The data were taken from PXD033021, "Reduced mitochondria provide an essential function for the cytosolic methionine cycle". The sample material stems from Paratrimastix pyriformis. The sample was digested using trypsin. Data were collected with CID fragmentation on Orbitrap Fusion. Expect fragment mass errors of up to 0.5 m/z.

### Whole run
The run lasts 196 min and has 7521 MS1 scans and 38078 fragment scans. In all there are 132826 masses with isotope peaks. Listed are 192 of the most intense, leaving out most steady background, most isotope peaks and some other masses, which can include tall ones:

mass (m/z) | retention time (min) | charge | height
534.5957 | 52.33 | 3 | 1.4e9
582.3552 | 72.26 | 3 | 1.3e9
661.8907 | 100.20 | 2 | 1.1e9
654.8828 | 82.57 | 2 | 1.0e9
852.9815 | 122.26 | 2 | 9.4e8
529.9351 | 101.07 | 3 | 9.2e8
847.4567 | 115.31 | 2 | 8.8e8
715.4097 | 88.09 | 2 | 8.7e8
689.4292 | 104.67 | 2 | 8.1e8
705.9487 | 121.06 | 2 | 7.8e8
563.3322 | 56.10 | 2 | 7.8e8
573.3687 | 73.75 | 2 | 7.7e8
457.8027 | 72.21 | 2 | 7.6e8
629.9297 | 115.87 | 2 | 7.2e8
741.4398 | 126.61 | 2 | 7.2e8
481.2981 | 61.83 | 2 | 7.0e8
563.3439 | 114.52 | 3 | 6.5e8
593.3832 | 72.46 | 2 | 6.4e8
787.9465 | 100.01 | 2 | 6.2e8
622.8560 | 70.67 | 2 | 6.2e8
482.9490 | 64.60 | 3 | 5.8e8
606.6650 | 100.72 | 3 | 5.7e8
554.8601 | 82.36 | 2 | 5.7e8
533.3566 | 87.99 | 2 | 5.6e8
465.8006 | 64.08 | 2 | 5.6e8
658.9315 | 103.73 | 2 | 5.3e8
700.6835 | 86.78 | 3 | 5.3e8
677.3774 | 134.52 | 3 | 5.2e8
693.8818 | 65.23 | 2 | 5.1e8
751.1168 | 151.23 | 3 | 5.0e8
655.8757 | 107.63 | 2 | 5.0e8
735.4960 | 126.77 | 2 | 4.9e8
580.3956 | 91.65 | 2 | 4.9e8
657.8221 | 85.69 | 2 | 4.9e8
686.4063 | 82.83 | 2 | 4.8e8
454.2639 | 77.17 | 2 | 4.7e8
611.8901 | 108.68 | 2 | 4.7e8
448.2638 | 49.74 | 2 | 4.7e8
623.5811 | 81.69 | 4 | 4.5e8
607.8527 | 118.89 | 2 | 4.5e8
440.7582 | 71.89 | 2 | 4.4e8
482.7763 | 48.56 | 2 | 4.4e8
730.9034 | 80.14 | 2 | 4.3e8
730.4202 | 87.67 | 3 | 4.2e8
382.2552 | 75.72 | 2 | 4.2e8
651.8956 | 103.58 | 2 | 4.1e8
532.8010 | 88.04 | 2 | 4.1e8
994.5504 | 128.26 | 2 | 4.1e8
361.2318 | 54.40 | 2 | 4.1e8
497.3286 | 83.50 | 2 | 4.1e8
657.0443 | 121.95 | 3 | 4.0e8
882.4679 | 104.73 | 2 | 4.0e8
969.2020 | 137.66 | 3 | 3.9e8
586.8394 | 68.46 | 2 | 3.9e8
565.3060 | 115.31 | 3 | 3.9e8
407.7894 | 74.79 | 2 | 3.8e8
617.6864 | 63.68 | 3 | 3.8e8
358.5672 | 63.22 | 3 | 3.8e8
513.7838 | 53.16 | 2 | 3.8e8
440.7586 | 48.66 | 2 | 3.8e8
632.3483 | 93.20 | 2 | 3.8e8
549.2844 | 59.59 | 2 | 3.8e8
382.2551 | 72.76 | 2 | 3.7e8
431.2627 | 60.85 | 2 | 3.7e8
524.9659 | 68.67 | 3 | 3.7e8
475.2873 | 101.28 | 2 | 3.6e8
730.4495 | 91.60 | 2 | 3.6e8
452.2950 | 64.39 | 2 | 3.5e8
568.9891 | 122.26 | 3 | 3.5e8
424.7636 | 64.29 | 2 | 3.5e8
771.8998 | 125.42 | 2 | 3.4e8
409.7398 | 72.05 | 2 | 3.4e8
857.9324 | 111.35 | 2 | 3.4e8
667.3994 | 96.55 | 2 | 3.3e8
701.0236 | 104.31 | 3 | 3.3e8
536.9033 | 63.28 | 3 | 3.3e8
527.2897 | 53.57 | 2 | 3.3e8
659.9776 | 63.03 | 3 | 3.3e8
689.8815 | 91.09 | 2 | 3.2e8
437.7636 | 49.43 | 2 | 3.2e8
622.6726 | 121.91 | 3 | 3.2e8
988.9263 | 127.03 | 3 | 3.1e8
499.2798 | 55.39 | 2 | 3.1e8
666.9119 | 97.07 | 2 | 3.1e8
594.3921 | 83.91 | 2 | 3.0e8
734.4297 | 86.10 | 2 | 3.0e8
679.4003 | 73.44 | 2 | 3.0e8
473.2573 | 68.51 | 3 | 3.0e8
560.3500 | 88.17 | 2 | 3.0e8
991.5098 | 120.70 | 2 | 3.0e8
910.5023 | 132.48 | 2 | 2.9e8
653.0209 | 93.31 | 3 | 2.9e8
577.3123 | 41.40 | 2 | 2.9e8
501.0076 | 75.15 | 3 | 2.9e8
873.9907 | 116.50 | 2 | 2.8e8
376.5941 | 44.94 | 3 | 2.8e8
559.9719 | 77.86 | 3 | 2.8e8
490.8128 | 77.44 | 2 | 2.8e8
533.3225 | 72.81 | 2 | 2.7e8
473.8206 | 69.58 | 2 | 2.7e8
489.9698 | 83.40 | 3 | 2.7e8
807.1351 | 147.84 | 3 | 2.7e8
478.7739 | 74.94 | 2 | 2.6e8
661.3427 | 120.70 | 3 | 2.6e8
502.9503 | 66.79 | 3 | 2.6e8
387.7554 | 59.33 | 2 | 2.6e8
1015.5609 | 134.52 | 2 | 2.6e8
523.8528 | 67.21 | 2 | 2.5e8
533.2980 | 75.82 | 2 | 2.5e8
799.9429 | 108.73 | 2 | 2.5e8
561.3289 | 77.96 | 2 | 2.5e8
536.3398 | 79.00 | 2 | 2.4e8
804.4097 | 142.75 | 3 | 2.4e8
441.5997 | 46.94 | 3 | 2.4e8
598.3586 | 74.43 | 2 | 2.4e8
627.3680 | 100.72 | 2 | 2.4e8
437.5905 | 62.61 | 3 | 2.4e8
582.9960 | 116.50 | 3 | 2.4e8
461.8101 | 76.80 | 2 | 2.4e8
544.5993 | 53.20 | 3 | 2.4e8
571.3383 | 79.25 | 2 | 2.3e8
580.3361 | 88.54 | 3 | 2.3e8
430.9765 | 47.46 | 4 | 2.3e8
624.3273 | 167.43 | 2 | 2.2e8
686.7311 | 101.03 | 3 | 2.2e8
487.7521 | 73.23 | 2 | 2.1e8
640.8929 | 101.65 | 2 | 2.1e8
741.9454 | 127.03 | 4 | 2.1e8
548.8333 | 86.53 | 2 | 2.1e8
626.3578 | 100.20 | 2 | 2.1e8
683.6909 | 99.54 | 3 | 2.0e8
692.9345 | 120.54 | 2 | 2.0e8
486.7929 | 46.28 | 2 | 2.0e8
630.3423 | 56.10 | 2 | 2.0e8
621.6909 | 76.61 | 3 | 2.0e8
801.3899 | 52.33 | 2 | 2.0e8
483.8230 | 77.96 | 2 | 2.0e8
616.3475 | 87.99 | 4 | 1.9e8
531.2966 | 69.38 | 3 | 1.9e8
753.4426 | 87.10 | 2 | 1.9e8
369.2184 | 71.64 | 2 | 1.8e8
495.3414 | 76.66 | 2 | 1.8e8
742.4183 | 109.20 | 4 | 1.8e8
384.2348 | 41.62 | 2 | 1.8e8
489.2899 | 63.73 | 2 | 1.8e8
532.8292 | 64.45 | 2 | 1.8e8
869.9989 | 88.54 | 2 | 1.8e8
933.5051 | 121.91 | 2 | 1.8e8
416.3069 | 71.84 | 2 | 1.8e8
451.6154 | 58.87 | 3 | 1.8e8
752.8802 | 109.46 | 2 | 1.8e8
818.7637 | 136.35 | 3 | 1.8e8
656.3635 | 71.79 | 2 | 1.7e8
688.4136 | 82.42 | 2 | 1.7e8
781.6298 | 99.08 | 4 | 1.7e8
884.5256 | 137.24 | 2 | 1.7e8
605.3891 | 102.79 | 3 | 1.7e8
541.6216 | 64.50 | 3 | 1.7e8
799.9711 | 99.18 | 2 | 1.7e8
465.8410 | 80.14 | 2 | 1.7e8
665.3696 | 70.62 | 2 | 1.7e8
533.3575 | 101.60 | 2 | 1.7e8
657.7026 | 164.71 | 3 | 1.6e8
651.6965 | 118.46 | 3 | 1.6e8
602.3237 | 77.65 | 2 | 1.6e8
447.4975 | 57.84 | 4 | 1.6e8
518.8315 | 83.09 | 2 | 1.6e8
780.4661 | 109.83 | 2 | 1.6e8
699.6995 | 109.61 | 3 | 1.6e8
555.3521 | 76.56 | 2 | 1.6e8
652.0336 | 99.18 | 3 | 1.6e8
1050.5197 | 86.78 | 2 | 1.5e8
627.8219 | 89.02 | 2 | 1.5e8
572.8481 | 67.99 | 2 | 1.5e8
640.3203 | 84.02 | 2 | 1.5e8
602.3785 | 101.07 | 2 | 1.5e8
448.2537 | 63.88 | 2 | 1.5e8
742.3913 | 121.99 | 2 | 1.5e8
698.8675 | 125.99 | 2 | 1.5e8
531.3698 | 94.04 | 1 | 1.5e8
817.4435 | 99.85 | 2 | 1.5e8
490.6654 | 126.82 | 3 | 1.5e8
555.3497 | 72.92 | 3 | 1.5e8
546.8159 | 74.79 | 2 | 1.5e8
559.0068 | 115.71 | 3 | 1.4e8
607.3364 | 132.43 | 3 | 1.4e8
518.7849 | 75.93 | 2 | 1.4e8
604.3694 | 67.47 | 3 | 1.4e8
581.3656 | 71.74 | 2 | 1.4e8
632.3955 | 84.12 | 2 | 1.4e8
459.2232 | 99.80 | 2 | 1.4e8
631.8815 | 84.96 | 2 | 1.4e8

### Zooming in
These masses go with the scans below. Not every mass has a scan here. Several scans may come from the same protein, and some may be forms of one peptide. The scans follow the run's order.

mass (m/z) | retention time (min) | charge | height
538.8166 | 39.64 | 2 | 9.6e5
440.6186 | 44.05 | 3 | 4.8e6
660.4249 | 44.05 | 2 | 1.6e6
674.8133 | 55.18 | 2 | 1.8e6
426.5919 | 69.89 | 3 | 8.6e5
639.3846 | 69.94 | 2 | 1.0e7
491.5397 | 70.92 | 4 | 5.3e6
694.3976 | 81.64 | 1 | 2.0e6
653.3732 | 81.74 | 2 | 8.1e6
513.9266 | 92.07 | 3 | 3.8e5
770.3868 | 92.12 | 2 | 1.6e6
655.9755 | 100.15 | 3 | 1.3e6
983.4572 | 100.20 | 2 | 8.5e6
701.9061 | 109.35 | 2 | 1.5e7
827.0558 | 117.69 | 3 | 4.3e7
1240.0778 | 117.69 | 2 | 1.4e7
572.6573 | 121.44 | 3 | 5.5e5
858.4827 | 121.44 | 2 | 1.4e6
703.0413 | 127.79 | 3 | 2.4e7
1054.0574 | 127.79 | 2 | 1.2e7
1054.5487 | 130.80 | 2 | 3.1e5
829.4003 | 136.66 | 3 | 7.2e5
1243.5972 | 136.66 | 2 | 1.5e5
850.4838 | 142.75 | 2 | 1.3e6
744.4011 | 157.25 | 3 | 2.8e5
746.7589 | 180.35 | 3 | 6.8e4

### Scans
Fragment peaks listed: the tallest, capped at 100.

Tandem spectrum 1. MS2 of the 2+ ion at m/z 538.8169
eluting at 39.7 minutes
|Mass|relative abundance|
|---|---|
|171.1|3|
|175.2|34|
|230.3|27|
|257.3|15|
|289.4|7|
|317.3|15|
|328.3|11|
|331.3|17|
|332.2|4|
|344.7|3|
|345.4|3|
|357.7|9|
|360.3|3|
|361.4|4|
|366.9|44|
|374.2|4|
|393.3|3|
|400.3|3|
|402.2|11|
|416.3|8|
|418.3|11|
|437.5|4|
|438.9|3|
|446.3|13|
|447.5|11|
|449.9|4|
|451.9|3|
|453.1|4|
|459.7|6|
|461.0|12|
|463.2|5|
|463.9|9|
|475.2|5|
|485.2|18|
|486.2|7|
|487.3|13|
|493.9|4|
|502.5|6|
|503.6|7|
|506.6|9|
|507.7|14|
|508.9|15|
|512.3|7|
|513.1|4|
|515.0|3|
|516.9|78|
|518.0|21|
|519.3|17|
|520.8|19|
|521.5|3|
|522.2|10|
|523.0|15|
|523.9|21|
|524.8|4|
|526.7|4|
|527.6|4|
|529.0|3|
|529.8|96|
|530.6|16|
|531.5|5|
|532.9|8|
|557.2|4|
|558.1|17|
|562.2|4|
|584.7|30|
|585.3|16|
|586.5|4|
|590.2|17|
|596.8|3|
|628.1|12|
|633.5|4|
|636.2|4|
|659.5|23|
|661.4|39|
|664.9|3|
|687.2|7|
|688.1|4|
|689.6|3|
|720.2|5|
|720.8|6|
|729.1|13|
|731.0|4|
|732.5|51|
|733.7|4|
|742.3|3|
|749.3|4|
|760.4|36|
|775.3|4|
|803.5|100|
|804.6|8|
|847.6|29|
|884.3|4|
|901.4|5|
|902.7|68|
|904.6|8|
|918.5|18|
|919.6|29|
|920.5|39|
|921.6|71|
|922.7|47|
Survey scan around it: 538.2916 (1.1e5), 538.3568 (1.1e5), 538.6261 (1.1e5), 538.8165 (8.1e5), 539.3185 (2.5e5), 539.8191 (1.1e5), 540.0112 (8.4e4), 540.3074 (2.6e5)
Ranked matches:
1. [TMT6plex]-STTAAAAVR (confidence 99%)
What each peak is:
y1 175.2
y3 345.4
y4 416.3
y5 487.3
y7 659.5
y8 760.4
b1 317.3
b2 418.3
b3 519.3
b4 590.2
b5 661.4
b6 732.5
b7 803.5
b8 902.7
b2-H2O 400.3
precursor-H2O^2 529.8
b6 iso1 733.7
b7 iso1 804.6

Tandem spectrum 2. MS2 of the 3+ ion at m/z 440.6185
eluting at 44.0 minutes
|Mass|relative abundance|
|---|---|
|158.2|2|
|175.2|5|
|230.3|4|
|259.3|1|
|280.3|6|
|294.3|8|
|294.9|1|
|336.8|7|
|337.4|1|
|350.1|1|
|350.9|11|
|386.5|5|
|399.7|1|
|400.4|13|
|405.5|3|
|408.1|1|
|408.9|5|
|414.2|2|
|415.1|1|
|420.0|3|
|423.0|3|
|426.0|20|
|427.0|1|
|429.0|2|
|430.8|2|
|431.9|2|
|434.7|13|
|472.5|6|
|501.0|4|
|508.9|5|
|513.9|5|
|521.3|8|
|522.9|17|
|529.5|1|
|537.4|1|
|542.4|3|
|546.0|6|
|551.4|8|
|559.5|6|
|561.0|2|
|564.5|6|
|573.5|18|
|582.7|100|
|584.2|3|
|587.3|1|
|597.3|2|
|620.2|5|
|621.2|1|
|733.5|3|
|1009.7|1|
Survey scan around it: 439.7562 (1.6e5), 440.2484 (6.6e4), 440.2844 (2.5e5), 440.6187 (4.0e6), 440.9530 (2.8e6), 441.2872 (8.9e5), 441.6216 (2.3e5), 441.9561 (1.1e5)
Ranked matches:
1. [TMT6plex]-K[TMT6plex]IVSGTTR (confidence 99%)
What each peak is:
y1 175.2
y5 521.3
y6 620.2
y7 733.5
b1^2 294.3
b2^2 350.9
b3^2 400.4
b5^2 472.5
b6^2 522.9
b7^2 573.5
y1-NH3 158.2
b6-H2O^2 513.9
b7-H2O^2 564.5
a1 559.5
y6 iso1 621.2

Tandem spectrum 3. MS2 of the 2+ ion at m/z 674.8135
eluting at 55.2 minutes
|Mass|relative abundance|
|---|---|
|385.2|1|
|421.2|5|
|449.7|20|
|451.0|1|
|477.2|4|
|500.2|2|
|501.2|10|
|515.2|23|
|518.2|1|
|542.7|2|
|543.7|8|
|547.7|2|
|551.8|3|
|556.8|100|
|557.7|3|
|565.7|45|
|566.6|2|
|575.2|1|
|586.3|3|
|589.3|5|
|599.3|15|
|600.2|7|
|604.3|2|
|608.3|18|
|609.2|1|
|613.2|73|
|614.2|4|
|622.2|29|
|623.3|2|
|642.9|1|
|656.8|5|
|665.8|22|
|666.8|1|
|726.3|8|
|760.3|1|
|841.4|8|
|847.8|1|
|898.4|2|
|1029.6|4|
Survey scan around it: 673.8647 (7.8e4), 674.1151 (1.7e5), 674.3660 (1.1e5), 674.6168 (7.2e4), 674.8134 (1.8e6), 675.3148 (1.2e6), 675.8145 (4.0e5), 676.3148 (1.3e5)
Ranked matches:
1. [TMT6plex]-AC[Carbamidomethyl]GAHDGMTIS (confidence 99%)
What each peak is:
b3 518.2
b4 589.3
b5 726.3
b6 841.4
b6^2 421.2
b7 898.4
b7^2 449.7
b8 1029.6
b8^2 515.2
b9^2 565.7
b10^2 622.2
b3-H2O 500.2
b3-NH3 501.2
b9-H2O^2 556.8
b10-H2O^2 613.2
precursor-H2O^2 665.8

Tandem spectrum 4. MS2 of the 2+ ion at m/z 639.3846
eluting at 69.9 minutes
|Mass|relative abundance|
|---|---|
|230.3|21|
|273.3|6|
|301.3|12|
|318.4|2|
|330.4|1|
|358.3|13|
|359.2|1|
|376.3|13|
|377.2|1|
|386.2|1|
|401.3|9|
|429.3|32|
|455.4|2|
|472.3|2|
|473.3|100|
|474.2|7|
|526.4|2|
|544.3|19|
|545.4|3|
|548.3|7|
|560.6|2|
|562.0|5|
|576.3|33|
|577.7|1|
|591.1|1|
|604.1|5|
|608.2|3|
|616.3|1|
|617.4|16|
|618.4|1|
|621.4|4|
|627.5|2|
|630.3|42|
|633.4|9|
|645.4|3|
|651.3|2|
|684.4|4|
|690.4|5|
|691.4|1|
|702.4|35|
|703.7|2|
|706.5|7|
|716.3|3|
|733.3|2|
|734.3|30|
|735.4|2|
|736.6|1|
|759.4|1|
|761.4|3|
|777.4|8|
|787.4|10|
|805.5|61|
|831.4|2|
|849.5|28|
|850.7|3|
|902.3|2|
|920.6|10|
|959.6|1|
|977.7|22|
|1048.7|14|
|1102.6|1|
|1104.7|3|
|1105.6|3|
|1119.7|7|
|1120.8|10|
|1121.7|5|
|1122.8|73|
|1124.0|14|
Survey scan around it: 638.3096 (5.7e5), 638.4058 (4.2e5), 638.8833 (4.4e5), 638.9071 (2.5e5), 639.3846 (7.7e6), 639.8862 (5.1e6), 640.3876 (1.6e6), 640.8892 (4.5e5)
Ranked matches:
1. [TMT6plex]-AGAFGTAPK[TMT6plex] (confidence 99%)
What each peak is:
y1 376.3
y2 473.3
y3 544.3
y4 645.4
y5 702.4
y6 849.5
y7 920.6
y8 977.7
b1 301.3
b3 429.3
b4 576.3
b5 633.4
b6 734.3
b7 805.5
y4-H2O 627.5
y5-H2O 684.4
b6-H2O 716.3
b7-H2O 787.4
a1 273.3
a3 401.3
a4 548.3
a6 706.5
a7 777.4
b2 or y1-H2O 358.3
precursor-H2O^2 630.3
y1 iso1 377.2
y2 iso1 474.2
y3 iso1 545.4
b6 iso1 735.4
y6 iso1 850.7

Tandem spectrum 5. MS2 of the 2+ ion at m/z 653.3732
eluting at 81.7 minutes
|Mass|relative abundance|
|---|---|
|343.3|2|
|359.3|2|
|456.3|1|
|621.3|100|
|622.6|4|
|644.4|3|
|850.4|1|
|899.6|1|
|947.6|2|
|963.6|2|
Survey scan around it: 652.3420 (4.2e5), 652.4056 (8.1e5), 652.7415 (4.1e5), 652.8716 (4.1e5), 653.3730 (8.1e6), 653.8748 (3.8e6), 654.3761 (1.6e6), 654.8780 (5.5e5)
Ranked matches:
1. [TMT6plex]-IIGSM[Oxidation]AEALR (confidence 90%)
What each peak is:
y3 359.3
y8 850.4
y9 963.6
b1 343.3
b2 456.3
b7 947.6
precursor-H2O^2 644.4

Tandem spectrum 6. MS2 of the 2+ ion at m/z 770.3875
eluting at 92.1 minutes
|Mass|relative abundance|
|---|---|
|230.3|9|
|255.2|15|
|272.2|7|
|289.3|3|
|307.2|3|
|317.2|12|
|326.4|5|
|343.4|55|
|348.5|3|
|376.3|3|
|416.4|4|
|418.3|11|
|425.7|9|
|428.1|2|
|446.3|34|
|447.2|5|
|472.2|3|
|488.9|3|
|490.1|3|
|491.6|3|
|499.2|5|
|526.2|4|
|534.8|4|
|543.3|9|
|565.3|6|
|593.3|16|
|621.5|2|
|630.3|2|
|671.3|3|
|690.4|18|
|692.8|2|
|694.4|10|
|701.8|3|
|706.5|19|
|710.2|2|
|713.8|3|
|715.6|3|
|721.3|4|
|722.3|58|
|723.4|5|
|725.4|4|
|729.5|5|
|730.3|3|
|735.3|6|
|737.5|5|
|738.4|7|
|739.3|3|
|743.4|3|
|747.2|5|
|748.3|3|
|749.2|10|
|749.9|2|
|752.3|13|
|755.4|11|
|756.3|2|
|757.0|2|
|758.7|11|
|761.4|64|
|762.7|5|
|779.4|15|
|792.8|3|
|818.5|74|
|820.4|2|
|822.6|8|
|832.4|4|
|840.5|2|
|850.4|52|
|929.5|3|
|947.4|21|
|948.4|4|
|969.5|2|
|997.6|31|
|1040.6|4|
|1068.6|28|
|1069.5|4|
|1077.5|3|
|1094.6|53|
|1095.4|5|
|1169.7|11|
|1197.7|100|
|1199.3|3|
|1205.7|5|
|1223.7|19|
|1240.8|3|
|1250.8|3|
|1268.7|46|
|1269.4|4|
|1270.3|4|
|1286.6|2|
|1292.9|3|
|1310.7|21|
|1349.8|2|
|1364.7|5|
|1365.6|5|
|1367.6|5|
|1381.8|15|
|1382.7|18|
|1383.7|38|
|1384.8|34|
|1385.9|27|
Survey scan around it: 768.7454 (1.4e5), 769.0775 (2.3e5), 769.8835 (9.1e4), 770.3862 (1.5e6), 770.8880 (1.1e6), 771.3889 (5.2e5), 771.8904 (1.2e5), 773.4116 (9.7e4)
Ranked matches:
1. [TMT6plex]-SEFEGAFAEAPR (confidence 99%)
What each peak is:
y2 272.2
y3 343.4
y4 472.2
y5 543.3
y6 690.4
y8 818.5
y9 947.4
y10 1094.6
y11 1223.7
b1 317.2
b2 446.3
b3 593.3
b4 722.3
b5 779.4
b6 850.4
b7 997.6
b8 1068.6
b9 1197.7
b10 1268.7
b11 1365.6
y2-NH3 255.2
y7-H2O 743.4
y9-H2O 929.5
y10-NH3 1077.5
y11-H2O 1205.7
b6-H2O 832.4
b10-H2O 1250.8
a1 289.3
a2 418.3
a3 565.3
a4 694.4
b2 iso1 447.2
b4 iso1 723.4
y9 iso1 948.4
b8 iso1 1069.5
y10 iso1 1095.4

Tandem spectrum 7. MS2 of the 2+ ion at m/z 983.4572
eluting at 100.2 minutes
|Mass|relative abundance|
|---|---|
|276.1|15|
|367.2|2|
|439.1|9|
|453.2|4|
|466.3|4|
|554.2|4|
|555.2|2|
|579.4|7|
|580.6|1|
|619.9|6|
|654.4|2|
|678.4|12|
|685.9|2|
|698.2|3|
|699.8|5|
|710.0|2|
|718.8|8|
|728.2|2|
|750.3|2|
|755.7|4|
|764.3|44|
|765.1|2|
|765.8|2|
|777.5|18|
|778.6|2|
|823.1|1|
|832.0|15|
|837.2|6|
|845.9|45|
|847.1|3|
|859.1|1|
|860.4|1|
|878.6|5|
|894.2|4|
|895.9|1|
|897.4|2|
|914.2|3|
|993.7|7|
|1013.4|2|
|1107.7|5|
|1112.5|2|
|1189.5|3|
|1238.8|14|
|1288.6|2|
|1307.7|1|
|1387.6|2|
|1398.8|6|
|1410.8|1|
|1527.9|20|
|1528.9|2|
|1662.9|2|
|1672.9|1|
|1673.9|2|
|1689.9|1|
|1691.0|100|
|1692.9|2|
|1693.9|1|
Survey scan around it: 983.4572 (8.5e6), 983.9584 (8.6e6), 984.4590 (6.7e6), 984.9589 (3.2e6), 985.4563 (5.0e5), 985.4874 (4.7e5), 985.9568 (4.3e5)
Ranked matches:
1. [TMT6plex]-HVIVVTDNMC[Carbamidomethyl]EYPC[Carbamidomethyl] (confidence 99%)
What each peak is:
y2 276.1
y3 439.1
y5 728.2
y9 1189.5
y10 1288.6
b1 367.2
b2 466.3
b3 579.4
b4 678.4
b5 777.5
b6 878.6
b7 993.7
b8 1107.7
b9 1238.8
b9^2 619.9
b10 1398.8
b11 1527.9
b11^2 764.3
b12 1691.0
b12^2 845.9
b12-H2O 1672.9
b12-NH3 1673.9
b3 iso1 580.6
b5 iso1 778.6
b11 iso1 1528.9

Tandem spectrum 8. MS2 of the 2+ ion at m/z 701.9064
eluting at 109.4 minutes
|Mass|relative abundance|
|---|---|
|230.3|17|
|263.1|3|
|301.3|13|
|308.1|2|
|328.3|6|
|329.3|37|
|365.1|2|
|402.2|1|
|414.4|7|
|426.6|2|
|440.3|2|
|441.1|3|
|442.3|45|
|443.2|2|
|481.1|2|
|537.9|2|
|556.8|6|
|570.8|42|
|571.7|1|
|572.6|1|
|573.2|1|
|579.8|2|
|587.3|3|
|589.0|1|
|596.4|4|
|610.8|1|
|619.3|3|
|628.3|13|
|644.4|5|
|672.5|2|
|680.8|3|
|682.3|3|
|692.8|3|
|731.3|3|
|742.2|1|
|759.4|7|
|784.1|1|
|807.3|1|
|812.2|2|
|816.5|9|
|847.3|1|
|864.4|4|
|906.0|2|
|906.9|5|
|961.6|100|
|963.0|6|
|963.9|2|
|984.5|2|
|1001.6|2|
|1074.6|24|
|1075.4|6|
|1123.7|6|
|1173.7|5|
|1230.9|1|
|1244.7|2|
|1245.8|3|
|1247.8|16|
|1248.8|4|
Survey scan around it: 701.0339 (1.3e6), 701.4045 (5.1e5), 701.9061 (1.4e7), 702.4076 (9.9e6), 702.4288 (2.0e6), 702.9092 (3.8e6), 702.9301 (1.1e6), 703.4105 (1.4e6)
Ranked matches:
1. [TMT6plex]-VIPGYGPARPF (confidence 99%)
What each peak is:
y2 263.1
y5 587.3
y6 644.4
y8 864.4
y9 961.6
y10 1074.6
y10^2 537.9
b1 329.3
b2 442.3
b4 596.4
b5 759.4
b6 816.5
b8 984.5
b9^2 570.8
b10^2 619.3
b9-NH3 1123.7
a1 301.3
a2 414.4
b2 iso1 443.2
y10 iso1 1075.4

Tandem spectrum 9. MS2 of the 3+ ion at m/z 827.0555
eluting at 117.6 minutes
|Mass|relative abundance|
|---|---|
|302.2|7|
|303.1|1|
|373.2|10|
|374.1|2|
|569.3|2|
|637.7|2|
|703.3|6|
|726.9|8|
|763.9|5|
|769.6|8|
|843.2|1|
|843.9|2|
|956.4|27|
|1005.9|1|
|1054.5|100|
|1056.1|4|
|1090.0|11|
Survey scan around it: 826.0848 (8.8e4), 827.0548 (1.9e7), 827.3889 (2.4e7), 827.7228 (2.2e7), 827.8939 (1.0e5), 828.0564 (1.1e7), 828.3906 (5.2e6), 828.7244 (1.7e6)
Ranked matches:
1. [Acetyl]-MQAPVPQPVEDHGDYWVNAAGR (confidence 90%)
What each peak is:
y15^2 843.9
y17^2 956.4
y17^3 637.7
y19^2 1054.5
y19^3 703.3
y20^3 726.9
y21^3 769.6
b2 302.2
b3 373.2

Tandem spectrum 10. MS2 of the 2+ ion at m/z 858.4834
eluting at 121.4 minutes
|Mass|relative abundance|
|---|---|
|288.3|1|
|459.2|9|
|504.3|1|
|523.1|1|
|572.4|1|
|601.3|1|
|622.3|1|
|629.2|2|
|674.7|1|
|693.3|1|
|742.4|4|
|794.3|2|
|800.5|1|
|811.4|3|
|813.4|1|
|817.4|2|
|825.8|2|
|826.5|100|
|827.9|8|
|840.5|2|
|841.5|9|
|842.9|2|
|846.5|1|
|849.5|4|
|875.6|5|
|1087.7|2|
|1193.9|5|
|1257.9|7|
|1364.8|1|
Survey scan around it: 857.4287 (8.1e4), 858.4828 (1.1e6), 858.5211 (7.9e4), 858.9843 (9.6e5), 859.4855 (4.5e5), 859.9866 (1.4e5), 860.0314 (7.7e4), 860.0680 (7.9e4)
Ranked matches:
1. [TMT6plex]-GGDGILVPTIM[Oxidation]ELR (confidence 90%)
What each peak is:
y2 288.3
y7 875.6
y11 1257.9
b3 459.2
b6 742.4
b7 841.5
precursor-H2O^2 849.5

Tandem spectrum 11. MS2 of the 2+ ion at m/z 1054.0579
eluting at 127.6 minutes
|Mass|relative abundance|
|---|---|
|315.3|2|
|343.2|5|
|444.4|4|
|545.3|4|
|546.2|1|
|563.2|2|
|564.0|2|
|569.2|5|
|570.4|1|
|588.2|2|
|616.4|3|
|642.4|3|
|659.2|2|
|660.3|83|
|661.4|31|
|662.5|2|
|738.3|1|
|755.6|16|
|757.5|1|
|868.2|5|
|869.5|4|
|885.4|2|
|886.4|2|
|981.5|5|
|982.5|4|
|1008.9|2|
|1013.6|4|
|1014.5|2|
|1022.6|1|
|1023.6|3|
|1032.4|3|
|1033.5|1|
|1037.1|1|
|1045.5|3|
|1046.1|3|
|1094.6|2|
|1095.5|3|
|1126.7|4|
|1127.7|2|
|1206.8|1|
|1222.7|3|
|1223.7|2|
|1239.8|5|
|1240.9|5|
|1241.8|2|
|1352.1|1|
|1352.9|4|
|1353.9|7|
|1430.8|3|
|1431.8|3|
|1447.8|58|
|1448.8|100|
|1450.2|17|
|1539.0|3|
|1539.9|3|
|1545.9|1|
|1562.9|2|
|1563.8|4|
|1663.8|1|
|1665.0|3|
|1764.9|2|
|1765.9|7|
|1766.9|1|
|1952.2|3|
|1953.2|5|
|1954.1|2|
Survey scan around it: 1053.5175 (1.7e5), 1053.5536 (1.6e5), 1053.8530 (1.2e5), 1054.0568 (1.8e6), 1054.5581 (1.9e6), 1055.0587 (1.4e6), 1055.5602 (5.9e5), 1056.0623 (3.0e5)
Ranked matches:
1. [TMT6plex]-LTTDPQQLLIGEYC[Carbamidomethyl]AR (confidence 99%)
What each peak is:
y4 569.2
y6 755.6
y8 981.5
y12 1447.8
y13 1562.9
y15 1764.9
b1 343.2
b2 444.4
b3 545.3
b4 660.3
b7 1013.6
b8 1126.7
b9 1239.8
b10 1352.9
b12 1539.0
y12-NH3 1430.8
b4-H2O 642.4
a1 315.3
b3 iso1 546.2
b4 iso1 661.4
b7 iso1 1014.5
b8 iso1 1127.7
b9 iso1 1240.9
y12-NH3 iso1 1431.8
b12 iso1 1539.9

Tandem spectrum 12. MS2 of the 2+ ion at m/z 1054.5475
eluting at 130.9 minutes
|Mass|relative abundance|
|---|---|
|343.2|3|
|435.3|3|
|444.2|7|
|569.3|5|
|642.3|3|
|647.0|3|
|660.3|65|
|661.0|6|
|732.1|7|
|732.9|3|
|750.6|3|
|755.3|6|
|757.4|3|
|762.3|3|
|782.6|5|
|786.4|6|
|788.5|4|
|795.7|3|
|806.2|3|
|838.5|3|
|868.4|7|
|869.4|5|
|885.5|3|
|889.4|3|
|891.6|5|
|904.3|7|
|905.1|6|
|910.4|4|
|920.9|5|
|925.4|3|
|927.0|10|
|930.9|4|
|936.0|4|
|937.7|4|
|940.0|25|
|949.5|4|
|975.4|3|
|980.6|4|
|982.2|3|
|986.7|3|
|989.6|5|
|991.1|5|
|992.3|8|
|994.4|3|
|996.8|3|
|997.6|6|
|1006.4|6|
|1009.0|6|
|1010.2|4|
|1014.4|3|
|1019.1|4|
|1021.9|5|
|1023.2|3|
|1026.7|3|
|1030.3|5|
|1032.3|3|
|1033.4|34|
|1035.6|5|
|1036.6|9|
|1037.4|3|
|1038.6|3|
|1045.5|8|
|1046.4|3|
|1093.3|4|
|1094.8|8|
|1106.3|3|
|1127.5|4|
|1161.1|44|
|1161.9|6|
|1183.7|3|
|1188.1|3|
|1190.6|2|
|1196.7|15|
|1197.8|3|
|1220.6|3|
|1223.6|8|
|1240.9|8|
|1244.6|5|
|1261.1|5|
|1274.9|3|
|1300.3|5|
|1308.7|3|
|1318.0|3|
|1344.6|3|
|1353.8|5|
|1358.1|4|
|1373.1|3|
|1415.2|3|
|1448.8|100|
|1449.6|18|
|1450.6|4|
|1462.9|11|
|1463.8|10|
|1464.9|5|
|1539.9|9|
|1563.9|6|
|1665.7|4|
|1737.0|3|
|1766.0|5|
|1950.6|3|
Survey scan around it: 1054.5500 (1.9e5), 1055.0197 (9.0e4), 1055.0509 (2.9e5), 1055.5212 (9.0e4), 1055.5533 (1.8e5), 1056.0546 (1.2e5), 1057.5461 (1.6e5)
Relative to scan 11, this peptide measures about 0.98 Da heavier. The peaks in common include that scan's b1, b2, b4, y4 and y6.
Ranked matches:
1. [TMT6plex]-LTTDPQQ[Deamidated]LLIGEYC[Carbamidomethyl]AR (confidence 95%)
What each peak is:
y4 569.3
y6 755.3
y12 1448.8
y13 1563.9
y15 1766.0
b1 343.2
b2 444.2
b4 660.3
b5 757.4
b6 885.5
b7 1014.4
b8 1127.5
b9 1240.9
b10 1353.8
b12 1539.9
b4-H2O 642.3
b7-NH3 997.6
y12 iso1 1449.6

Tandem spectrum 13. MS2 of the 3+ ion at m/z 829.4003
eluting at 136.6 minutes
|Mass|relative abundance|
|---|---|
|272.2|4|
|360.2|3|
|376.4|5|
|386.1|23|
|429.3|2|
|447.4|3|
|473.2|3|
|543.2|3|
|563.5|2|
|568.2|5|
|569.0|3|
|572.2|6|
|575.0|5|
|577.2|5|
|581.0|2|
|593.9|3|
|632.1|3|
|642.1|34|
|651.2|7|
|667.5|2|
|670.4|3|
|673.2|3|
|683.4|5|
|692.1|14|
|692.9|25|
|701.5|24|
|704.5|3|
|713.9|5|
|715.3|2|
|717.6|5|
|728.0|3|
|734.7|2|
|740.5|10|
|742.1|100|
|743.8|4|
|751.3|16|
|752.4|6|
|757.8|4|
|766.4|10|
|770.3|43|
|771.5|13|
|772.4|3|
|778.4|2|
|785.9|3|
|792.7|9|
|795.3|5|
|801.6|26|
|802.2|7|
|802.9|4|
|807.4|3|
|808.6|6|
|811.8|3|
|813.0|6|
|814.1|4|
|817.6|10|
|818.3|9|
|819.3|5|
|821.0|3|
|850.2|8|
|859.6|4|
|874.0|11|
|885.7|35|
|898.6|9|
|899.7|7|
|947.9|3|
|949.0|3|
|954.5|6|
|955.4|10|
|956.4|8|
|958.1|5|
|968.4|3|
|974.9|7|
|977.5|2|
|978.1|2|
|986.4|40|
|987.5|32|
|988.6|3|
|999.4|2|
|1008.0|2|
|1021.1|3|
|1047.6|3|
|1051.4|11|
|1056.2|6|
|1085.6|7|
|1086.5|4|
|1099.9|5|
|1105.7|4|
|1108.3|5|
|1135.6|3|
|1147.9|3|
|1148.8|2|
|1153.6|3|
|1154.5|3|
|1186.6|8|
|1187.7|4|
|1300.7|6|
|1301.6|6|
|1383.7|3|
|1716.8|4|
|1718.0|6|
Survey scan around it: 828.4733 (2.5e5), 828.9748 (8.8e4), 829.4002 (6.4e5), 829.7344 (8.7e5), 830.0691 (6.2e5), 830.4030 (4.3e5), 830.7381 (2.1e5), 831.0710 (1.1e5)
Ranked matches:
1. [TMT6plex]-VFC[Carbamidomethyl]DFGPTFTVTDPTGENPR (confidence 99%)
What each peak is:
y2 272.2
y3 386.1
y5 572.2
y6 673.2
y7 770.3
y9 986.4
y10 1085.6
y10^2 543.2
y11 1186.6
y11^2 593.9
y14^2 766.4
b4 751.3
b6 955.4
b8 1153.6
b9 1300.7
b10^2 701.5
b12^2 801.6
b13 1716.8
b17^2 1051.4
y9-H2O 968.4
b8-H2O 1135.6
b10-H2O^2 692.1
b11-H2O^2 742.1
b12-H2O^2 or b12-NH3^2 792.7
b14-H2O^2 or b5 898.6
b4 iso1 752.4
y7 iso1 771.5
y9 iso1 987.5
y10 iso1 1086.5
y11 iso1 1187.7
b9 iso1 1301.6

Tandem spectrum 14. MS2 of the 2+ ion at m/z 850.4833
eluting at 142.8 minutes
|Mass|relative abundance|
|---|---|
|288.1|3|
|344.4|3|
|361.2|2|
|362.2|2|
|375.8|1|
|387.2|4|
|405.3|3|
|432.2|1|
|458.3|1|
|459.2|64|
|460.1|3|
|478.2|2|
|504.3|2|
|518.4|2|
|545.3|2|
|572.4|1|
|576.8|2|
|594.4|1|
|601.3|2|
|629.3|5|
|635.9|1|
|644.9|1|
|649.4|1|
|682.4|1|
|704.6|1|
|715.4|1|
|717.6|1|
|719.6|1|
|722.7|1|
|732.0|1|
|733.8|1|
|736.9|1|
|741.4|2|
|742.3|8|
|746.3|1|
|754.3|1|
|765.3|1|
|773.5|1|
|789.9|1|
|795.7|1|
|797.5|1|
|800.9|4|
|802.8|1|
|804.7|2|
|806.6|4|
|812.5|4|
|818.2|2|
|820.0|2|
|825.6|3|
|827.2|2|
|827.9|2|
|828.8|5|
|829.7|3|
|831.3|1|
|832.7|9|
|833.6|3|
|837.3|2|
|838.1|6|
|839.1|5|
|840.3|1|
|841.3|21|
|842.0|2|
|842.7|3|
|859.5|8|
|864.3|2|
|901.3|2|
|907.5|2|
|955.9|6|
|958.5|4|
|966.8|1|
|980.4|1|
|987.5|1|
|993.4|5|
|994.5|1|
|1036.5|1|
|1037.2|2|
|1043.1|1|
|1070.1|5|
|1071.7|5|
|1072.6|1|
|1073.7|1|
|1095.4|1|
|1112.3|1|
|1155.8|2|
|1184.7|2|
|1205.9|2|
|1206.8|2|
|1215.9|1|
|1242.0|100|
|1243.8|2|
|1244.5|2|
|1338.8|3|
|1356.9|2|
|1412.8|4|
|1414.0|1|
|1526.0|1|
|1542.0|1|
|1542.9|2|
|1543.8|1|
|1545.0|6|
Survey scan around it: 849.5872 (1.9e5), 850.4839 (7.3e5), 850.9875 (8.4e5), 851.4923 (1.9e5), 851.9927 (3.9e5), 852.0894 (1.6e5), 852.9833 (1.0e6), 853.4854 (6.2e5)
Relative to scan 10, this peptide measures about 16.00 Da lighter. Recurring here: scan 10's b3, b6 and y2. Moved by the same mass: scan 10's y7 to 859.5, y11 to 1242.0.
Ranked matches:
1. [TMT6plex]-GGDGILVPTIMELR (confidence 99%)
What each peak is:
y2 288.1
y7 859.5
y8 958.5
y9 1071.7
y11 1242.0
b2 344.4
b3 459.2
b5 629.3
b6 742.3
b12 1412.8
y12-H2O 1338.8
b3 iso1 460.1
y9 iso1 1072.6
b12 iso1 1414.0

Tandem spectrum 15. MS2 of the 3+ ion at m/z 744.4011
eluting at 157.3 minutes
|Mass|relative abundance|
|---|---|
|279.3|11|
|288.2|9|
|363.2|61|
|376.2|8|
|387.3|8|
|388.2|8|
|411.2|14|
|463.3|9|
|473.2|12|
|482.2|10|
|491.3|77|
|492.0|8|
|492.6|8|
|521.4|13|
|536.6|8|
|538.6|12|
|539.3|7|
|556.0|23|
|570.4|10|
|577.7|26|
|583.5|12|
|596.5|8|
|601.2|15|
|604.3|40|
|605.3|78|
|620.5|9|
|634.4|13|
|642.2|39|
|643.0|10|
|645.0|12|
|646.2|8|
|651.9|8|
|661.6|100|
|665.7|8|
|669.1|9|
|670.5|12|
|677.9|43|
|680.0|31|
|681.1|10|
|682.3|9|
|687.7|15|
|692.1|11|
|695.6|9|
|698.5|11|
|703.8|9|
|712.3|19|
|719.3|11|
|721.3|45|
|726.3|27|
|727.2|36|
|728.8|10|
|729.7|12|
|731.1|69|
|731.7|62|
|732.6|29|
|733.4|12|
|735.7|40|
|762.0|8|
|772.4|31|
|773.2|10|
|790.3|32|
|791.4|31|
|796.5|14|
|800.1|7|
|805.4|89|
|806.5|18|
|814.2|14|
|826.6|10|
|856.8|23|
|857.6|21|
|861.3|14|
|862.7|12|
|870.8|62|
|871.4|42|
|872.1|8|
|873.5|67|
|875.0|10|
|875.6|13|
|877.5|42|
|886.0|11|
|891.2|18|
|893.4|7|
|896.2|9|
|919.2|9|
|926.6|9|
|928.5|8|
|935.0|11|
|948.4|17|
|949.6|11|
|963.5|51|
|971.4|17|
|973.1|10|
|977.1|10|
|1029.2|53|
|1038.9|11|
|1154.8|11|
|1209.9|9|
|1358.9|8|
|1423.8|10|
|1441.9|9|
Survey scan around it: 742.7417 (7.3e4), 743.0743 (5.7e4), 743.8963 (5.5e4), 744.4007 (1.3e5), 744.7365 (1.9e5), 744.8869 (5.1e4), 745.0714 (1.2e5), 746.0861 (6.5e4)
Ranked matches:
1. [TMT6plex]-LGGLAMTPALEASWLQGMR (confidence 99%)
What each peak is:
y3 363.2
y4 491.3
y5 604.3
y6 790.3
y7 877.5
y8 948.4
y9^2 539.3
y12^2 680.0
b4 570.4
b7 873.5
b9^2 521.4
b11^2 642.2
b12^2 677.9
b13^2 721.3
b15^2 870.8
b16^2 935.0
b17^2 963.5
b18^2 1029.2
b12-H2O^2 669.1
b13-H2O 1423.8
b14-H2O^2 805.4
b6 or y6-H2O 772.4
y8 iso1 949.6

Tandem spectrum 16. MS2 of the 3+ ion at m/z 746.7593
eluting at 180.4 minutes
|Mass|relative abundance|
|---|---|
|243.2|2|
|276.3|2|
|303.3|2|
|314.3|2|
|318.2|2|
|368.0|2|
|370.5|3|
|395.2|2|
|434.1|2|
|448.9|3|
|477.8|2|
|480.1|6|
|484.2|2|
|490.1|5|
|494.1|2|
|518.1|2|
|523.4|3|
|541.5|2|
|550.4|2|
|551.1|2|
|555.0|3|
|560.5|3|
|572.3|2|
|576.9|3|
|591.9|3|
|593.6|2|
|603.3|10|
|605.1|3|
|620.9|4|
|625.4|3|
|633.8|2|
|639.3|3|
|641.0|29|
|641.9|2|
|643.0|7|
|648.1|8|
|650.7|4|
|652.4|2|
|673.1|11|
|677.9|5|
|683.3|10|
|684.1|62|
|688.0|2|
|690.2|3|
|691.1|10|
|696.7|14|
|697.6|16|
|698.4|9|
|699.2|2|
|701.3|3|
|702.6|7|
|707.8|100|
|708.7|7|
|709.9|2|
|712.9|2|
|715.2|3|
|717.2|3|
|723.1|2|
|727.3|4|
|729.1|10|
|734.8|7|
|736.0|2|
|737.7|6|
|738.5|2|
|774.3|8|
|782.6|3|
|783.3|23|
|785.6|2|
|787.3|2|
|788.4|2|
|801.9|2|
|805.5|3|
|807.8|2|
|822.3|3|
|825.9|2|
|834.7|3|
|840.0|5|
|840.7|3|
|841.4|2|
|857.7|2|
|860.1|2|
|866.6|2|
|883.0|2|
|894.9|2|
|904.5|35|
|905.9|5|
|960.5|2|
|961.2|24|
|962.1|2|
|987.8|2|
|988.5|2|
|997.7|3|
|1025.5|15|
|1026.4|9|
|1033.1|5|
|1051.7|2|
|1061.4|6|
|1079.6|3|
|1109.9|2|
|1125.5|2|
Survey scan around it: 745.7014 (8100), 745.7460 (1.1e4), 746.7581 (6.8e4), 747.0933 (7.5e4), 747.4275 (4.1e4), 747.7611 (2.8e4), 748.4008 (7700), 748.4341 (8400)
Ranked matches:
1. [TMT6plex]-FLLHTPDQIASILELEAV (confidence 95%)
What each peak is:
y6 673.1
b3 603.3
b9^2 648.1
b10^2 683.3
b12^2 783.3
b13^2 840.0
b14^2 904.5
b15^2 961.2
b12-H2O^2 774.3
b16^2 or a7 1025.5

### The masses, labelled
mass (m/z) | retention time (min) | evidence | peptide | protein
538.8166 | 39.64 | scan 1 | [TMT6plex]-STTAAAAVR | Ubiquitin-activating enzyme E1 1 (A0ABQ8UUX3)
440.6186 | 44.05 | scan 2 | [TMT6plex]-K[TMT6plex]IVSGTTR | Citrate lyase alpha chain (A0ABQ8U7X2)
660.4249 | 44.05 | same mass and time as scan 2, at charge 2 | [TMT6plex]-K[TMT6plex]IVSGTTR | Citrate lyase alpha chain (A0ABQ8U7X2)
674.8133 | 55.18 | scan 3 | [TMT6plex]-AC[Carbamidomethyl]GAHDGMTIS | Citrate lyase alpha chain (A0ABQ8U7X2)
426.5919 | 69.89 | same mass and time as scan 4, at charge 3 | [TMT6plex]-AGAFGTAPK[TMT6plex] | Citrate lyase alpha chain (A0ABQ8U7X2)
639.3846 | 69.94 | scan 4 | [TMT6plex]-AGAFGTAPK[TMT6plex] | Citrate lyase alpha chain (A0ABQ8U7X2)
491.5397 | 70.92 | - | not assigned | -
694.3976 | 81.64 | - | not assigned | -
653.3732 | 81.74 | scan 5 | [TMT6plex]-IIGSM[Oxidation]AEALR | Citrate lyase alpha chain (A0ABQ8U7X2)
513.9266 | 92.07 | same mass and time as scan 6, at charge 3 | [TMT6plex]-SEFEGAFAEAPR | Ubiquitin-activating enzyme E1 1 (A0ABQ8UUX3)
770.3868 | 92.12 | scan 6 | [TMT6plex]-SEFEGAFAEAPR | Ubiquitin-activating enzyme E1 1 (A0ABQ8UUX3)
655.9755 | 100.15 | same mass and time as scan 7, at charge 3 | [TMT6plex]-HVIVVTDNMC[Carbamidomethyl]EYPC[Carbamidomethyl] | Citrate lyase alpha chain (A0ABQ8U7X2)
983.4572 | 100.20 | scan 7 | [TMT6plex]-HVIVVTDNMC[Carbamidomethyl]EYPC[Carbamidomethyl] | Citrate lyase alpha chain (A0ABQ8U7X2)
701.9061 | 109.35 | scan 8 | [TMT6plex]-VIPGYGPARPF | Citrate lyase alpha chain (A0ABQ8U7X2)
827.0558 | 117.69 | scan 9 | [Acetyl]-MQAPVPQPVEDHGDYWVNAAGR | Citrate lyase alpha chain (A0ABQ8U7X2)
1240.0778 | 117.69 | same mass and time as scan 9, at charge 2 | [Acetyl]-MQAPVPQPVEDHGDYWVNAAGR | Citrate lyase alpha chain (A0ABQ8U7X2)
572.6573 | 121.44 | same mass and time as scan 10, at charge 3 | [TMT6plex]-GGDGILVPTIM[Oxidation]ELR | Citrate lyase alpha chain (A0ABQ8U7X2)
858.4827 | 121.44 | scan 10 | [TMT6plex]-GGDGILVPTIM[Oxidation]ELR | Citrate lyase alpha chain (A0ABQ8U7X2)
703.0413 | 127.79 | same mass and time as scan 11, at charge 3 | [TMT6plex]-LTTDPQQLLIGEYC[Carbamidomethyl]AR | Citrate lyase alpha chain (A0ABQ8U7X2)
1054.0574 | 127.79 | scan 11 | [TMT6plex]-LTTDPQQLLIGEYC[Carbamidomethyl]AR | Citrate lyase alpha chain (A0ABQ8U7X2)
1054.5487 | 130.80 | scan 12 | [TMT6plex]-LTTDPQQ[Deamidated]LLIGEYC[Carbamidomethyl]AR | Citrate lyase alpha chain (A0ABQ8U7X2)
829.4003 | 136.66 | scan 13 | [TMT6plex]-VFC[Carbamidomethyl]DFGPTFTVTDPTGENPR | Ubiquitin-activating enzyme E1 1 (A0ABQ8UUX3)
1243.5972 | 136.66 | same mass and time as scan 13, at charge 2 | [TMT6plex]-VFC[Carbamidomethyl]DFGPTFTVTDPTGENPR | Ubiquitin-activating enzyme E1 1 (A0ABQ8UUX3)
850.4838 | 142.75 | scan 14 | [TMT6plex]-GGDGILVPTIMELR | Citrate lyase alpha chain (A0ABQ8U7X2)
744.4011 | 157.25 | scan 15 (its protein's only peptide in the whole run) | [TMT6plex]-LGGLAMTPALEASWLQGMR | Beta lactamase (A0ABQ8UV90) (rests on one peptide)
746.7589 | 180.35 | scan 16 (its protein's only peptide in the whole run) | [TMT6plex]-FLLHTPDQIASILELEAV | Conserved oligomeric Golgi complex subunit 6 (A0ABQ8UJC7) (rests on one peptide)

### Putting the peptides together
- Scans 1, 6 and 13: 3 peptides of Ubiquitin-activating enzyme E1 1 (PAPYR_3168, A0ABQ8UUX3). These scans cover residues 159-178, 435-443 and 500-511 of its 1113 residues.
- Scans 2, 3, 4, 5, 7, 8, 9, 10, 11, 12 and 14: 9 peptides of Citrate lyase alpha chain (PAPYR_9652, A0ABQ8U7X2). These scans cover residues 1-22, 27-46, 68-88, 95-108, 221-234 and 258-281 of its 1005 residues.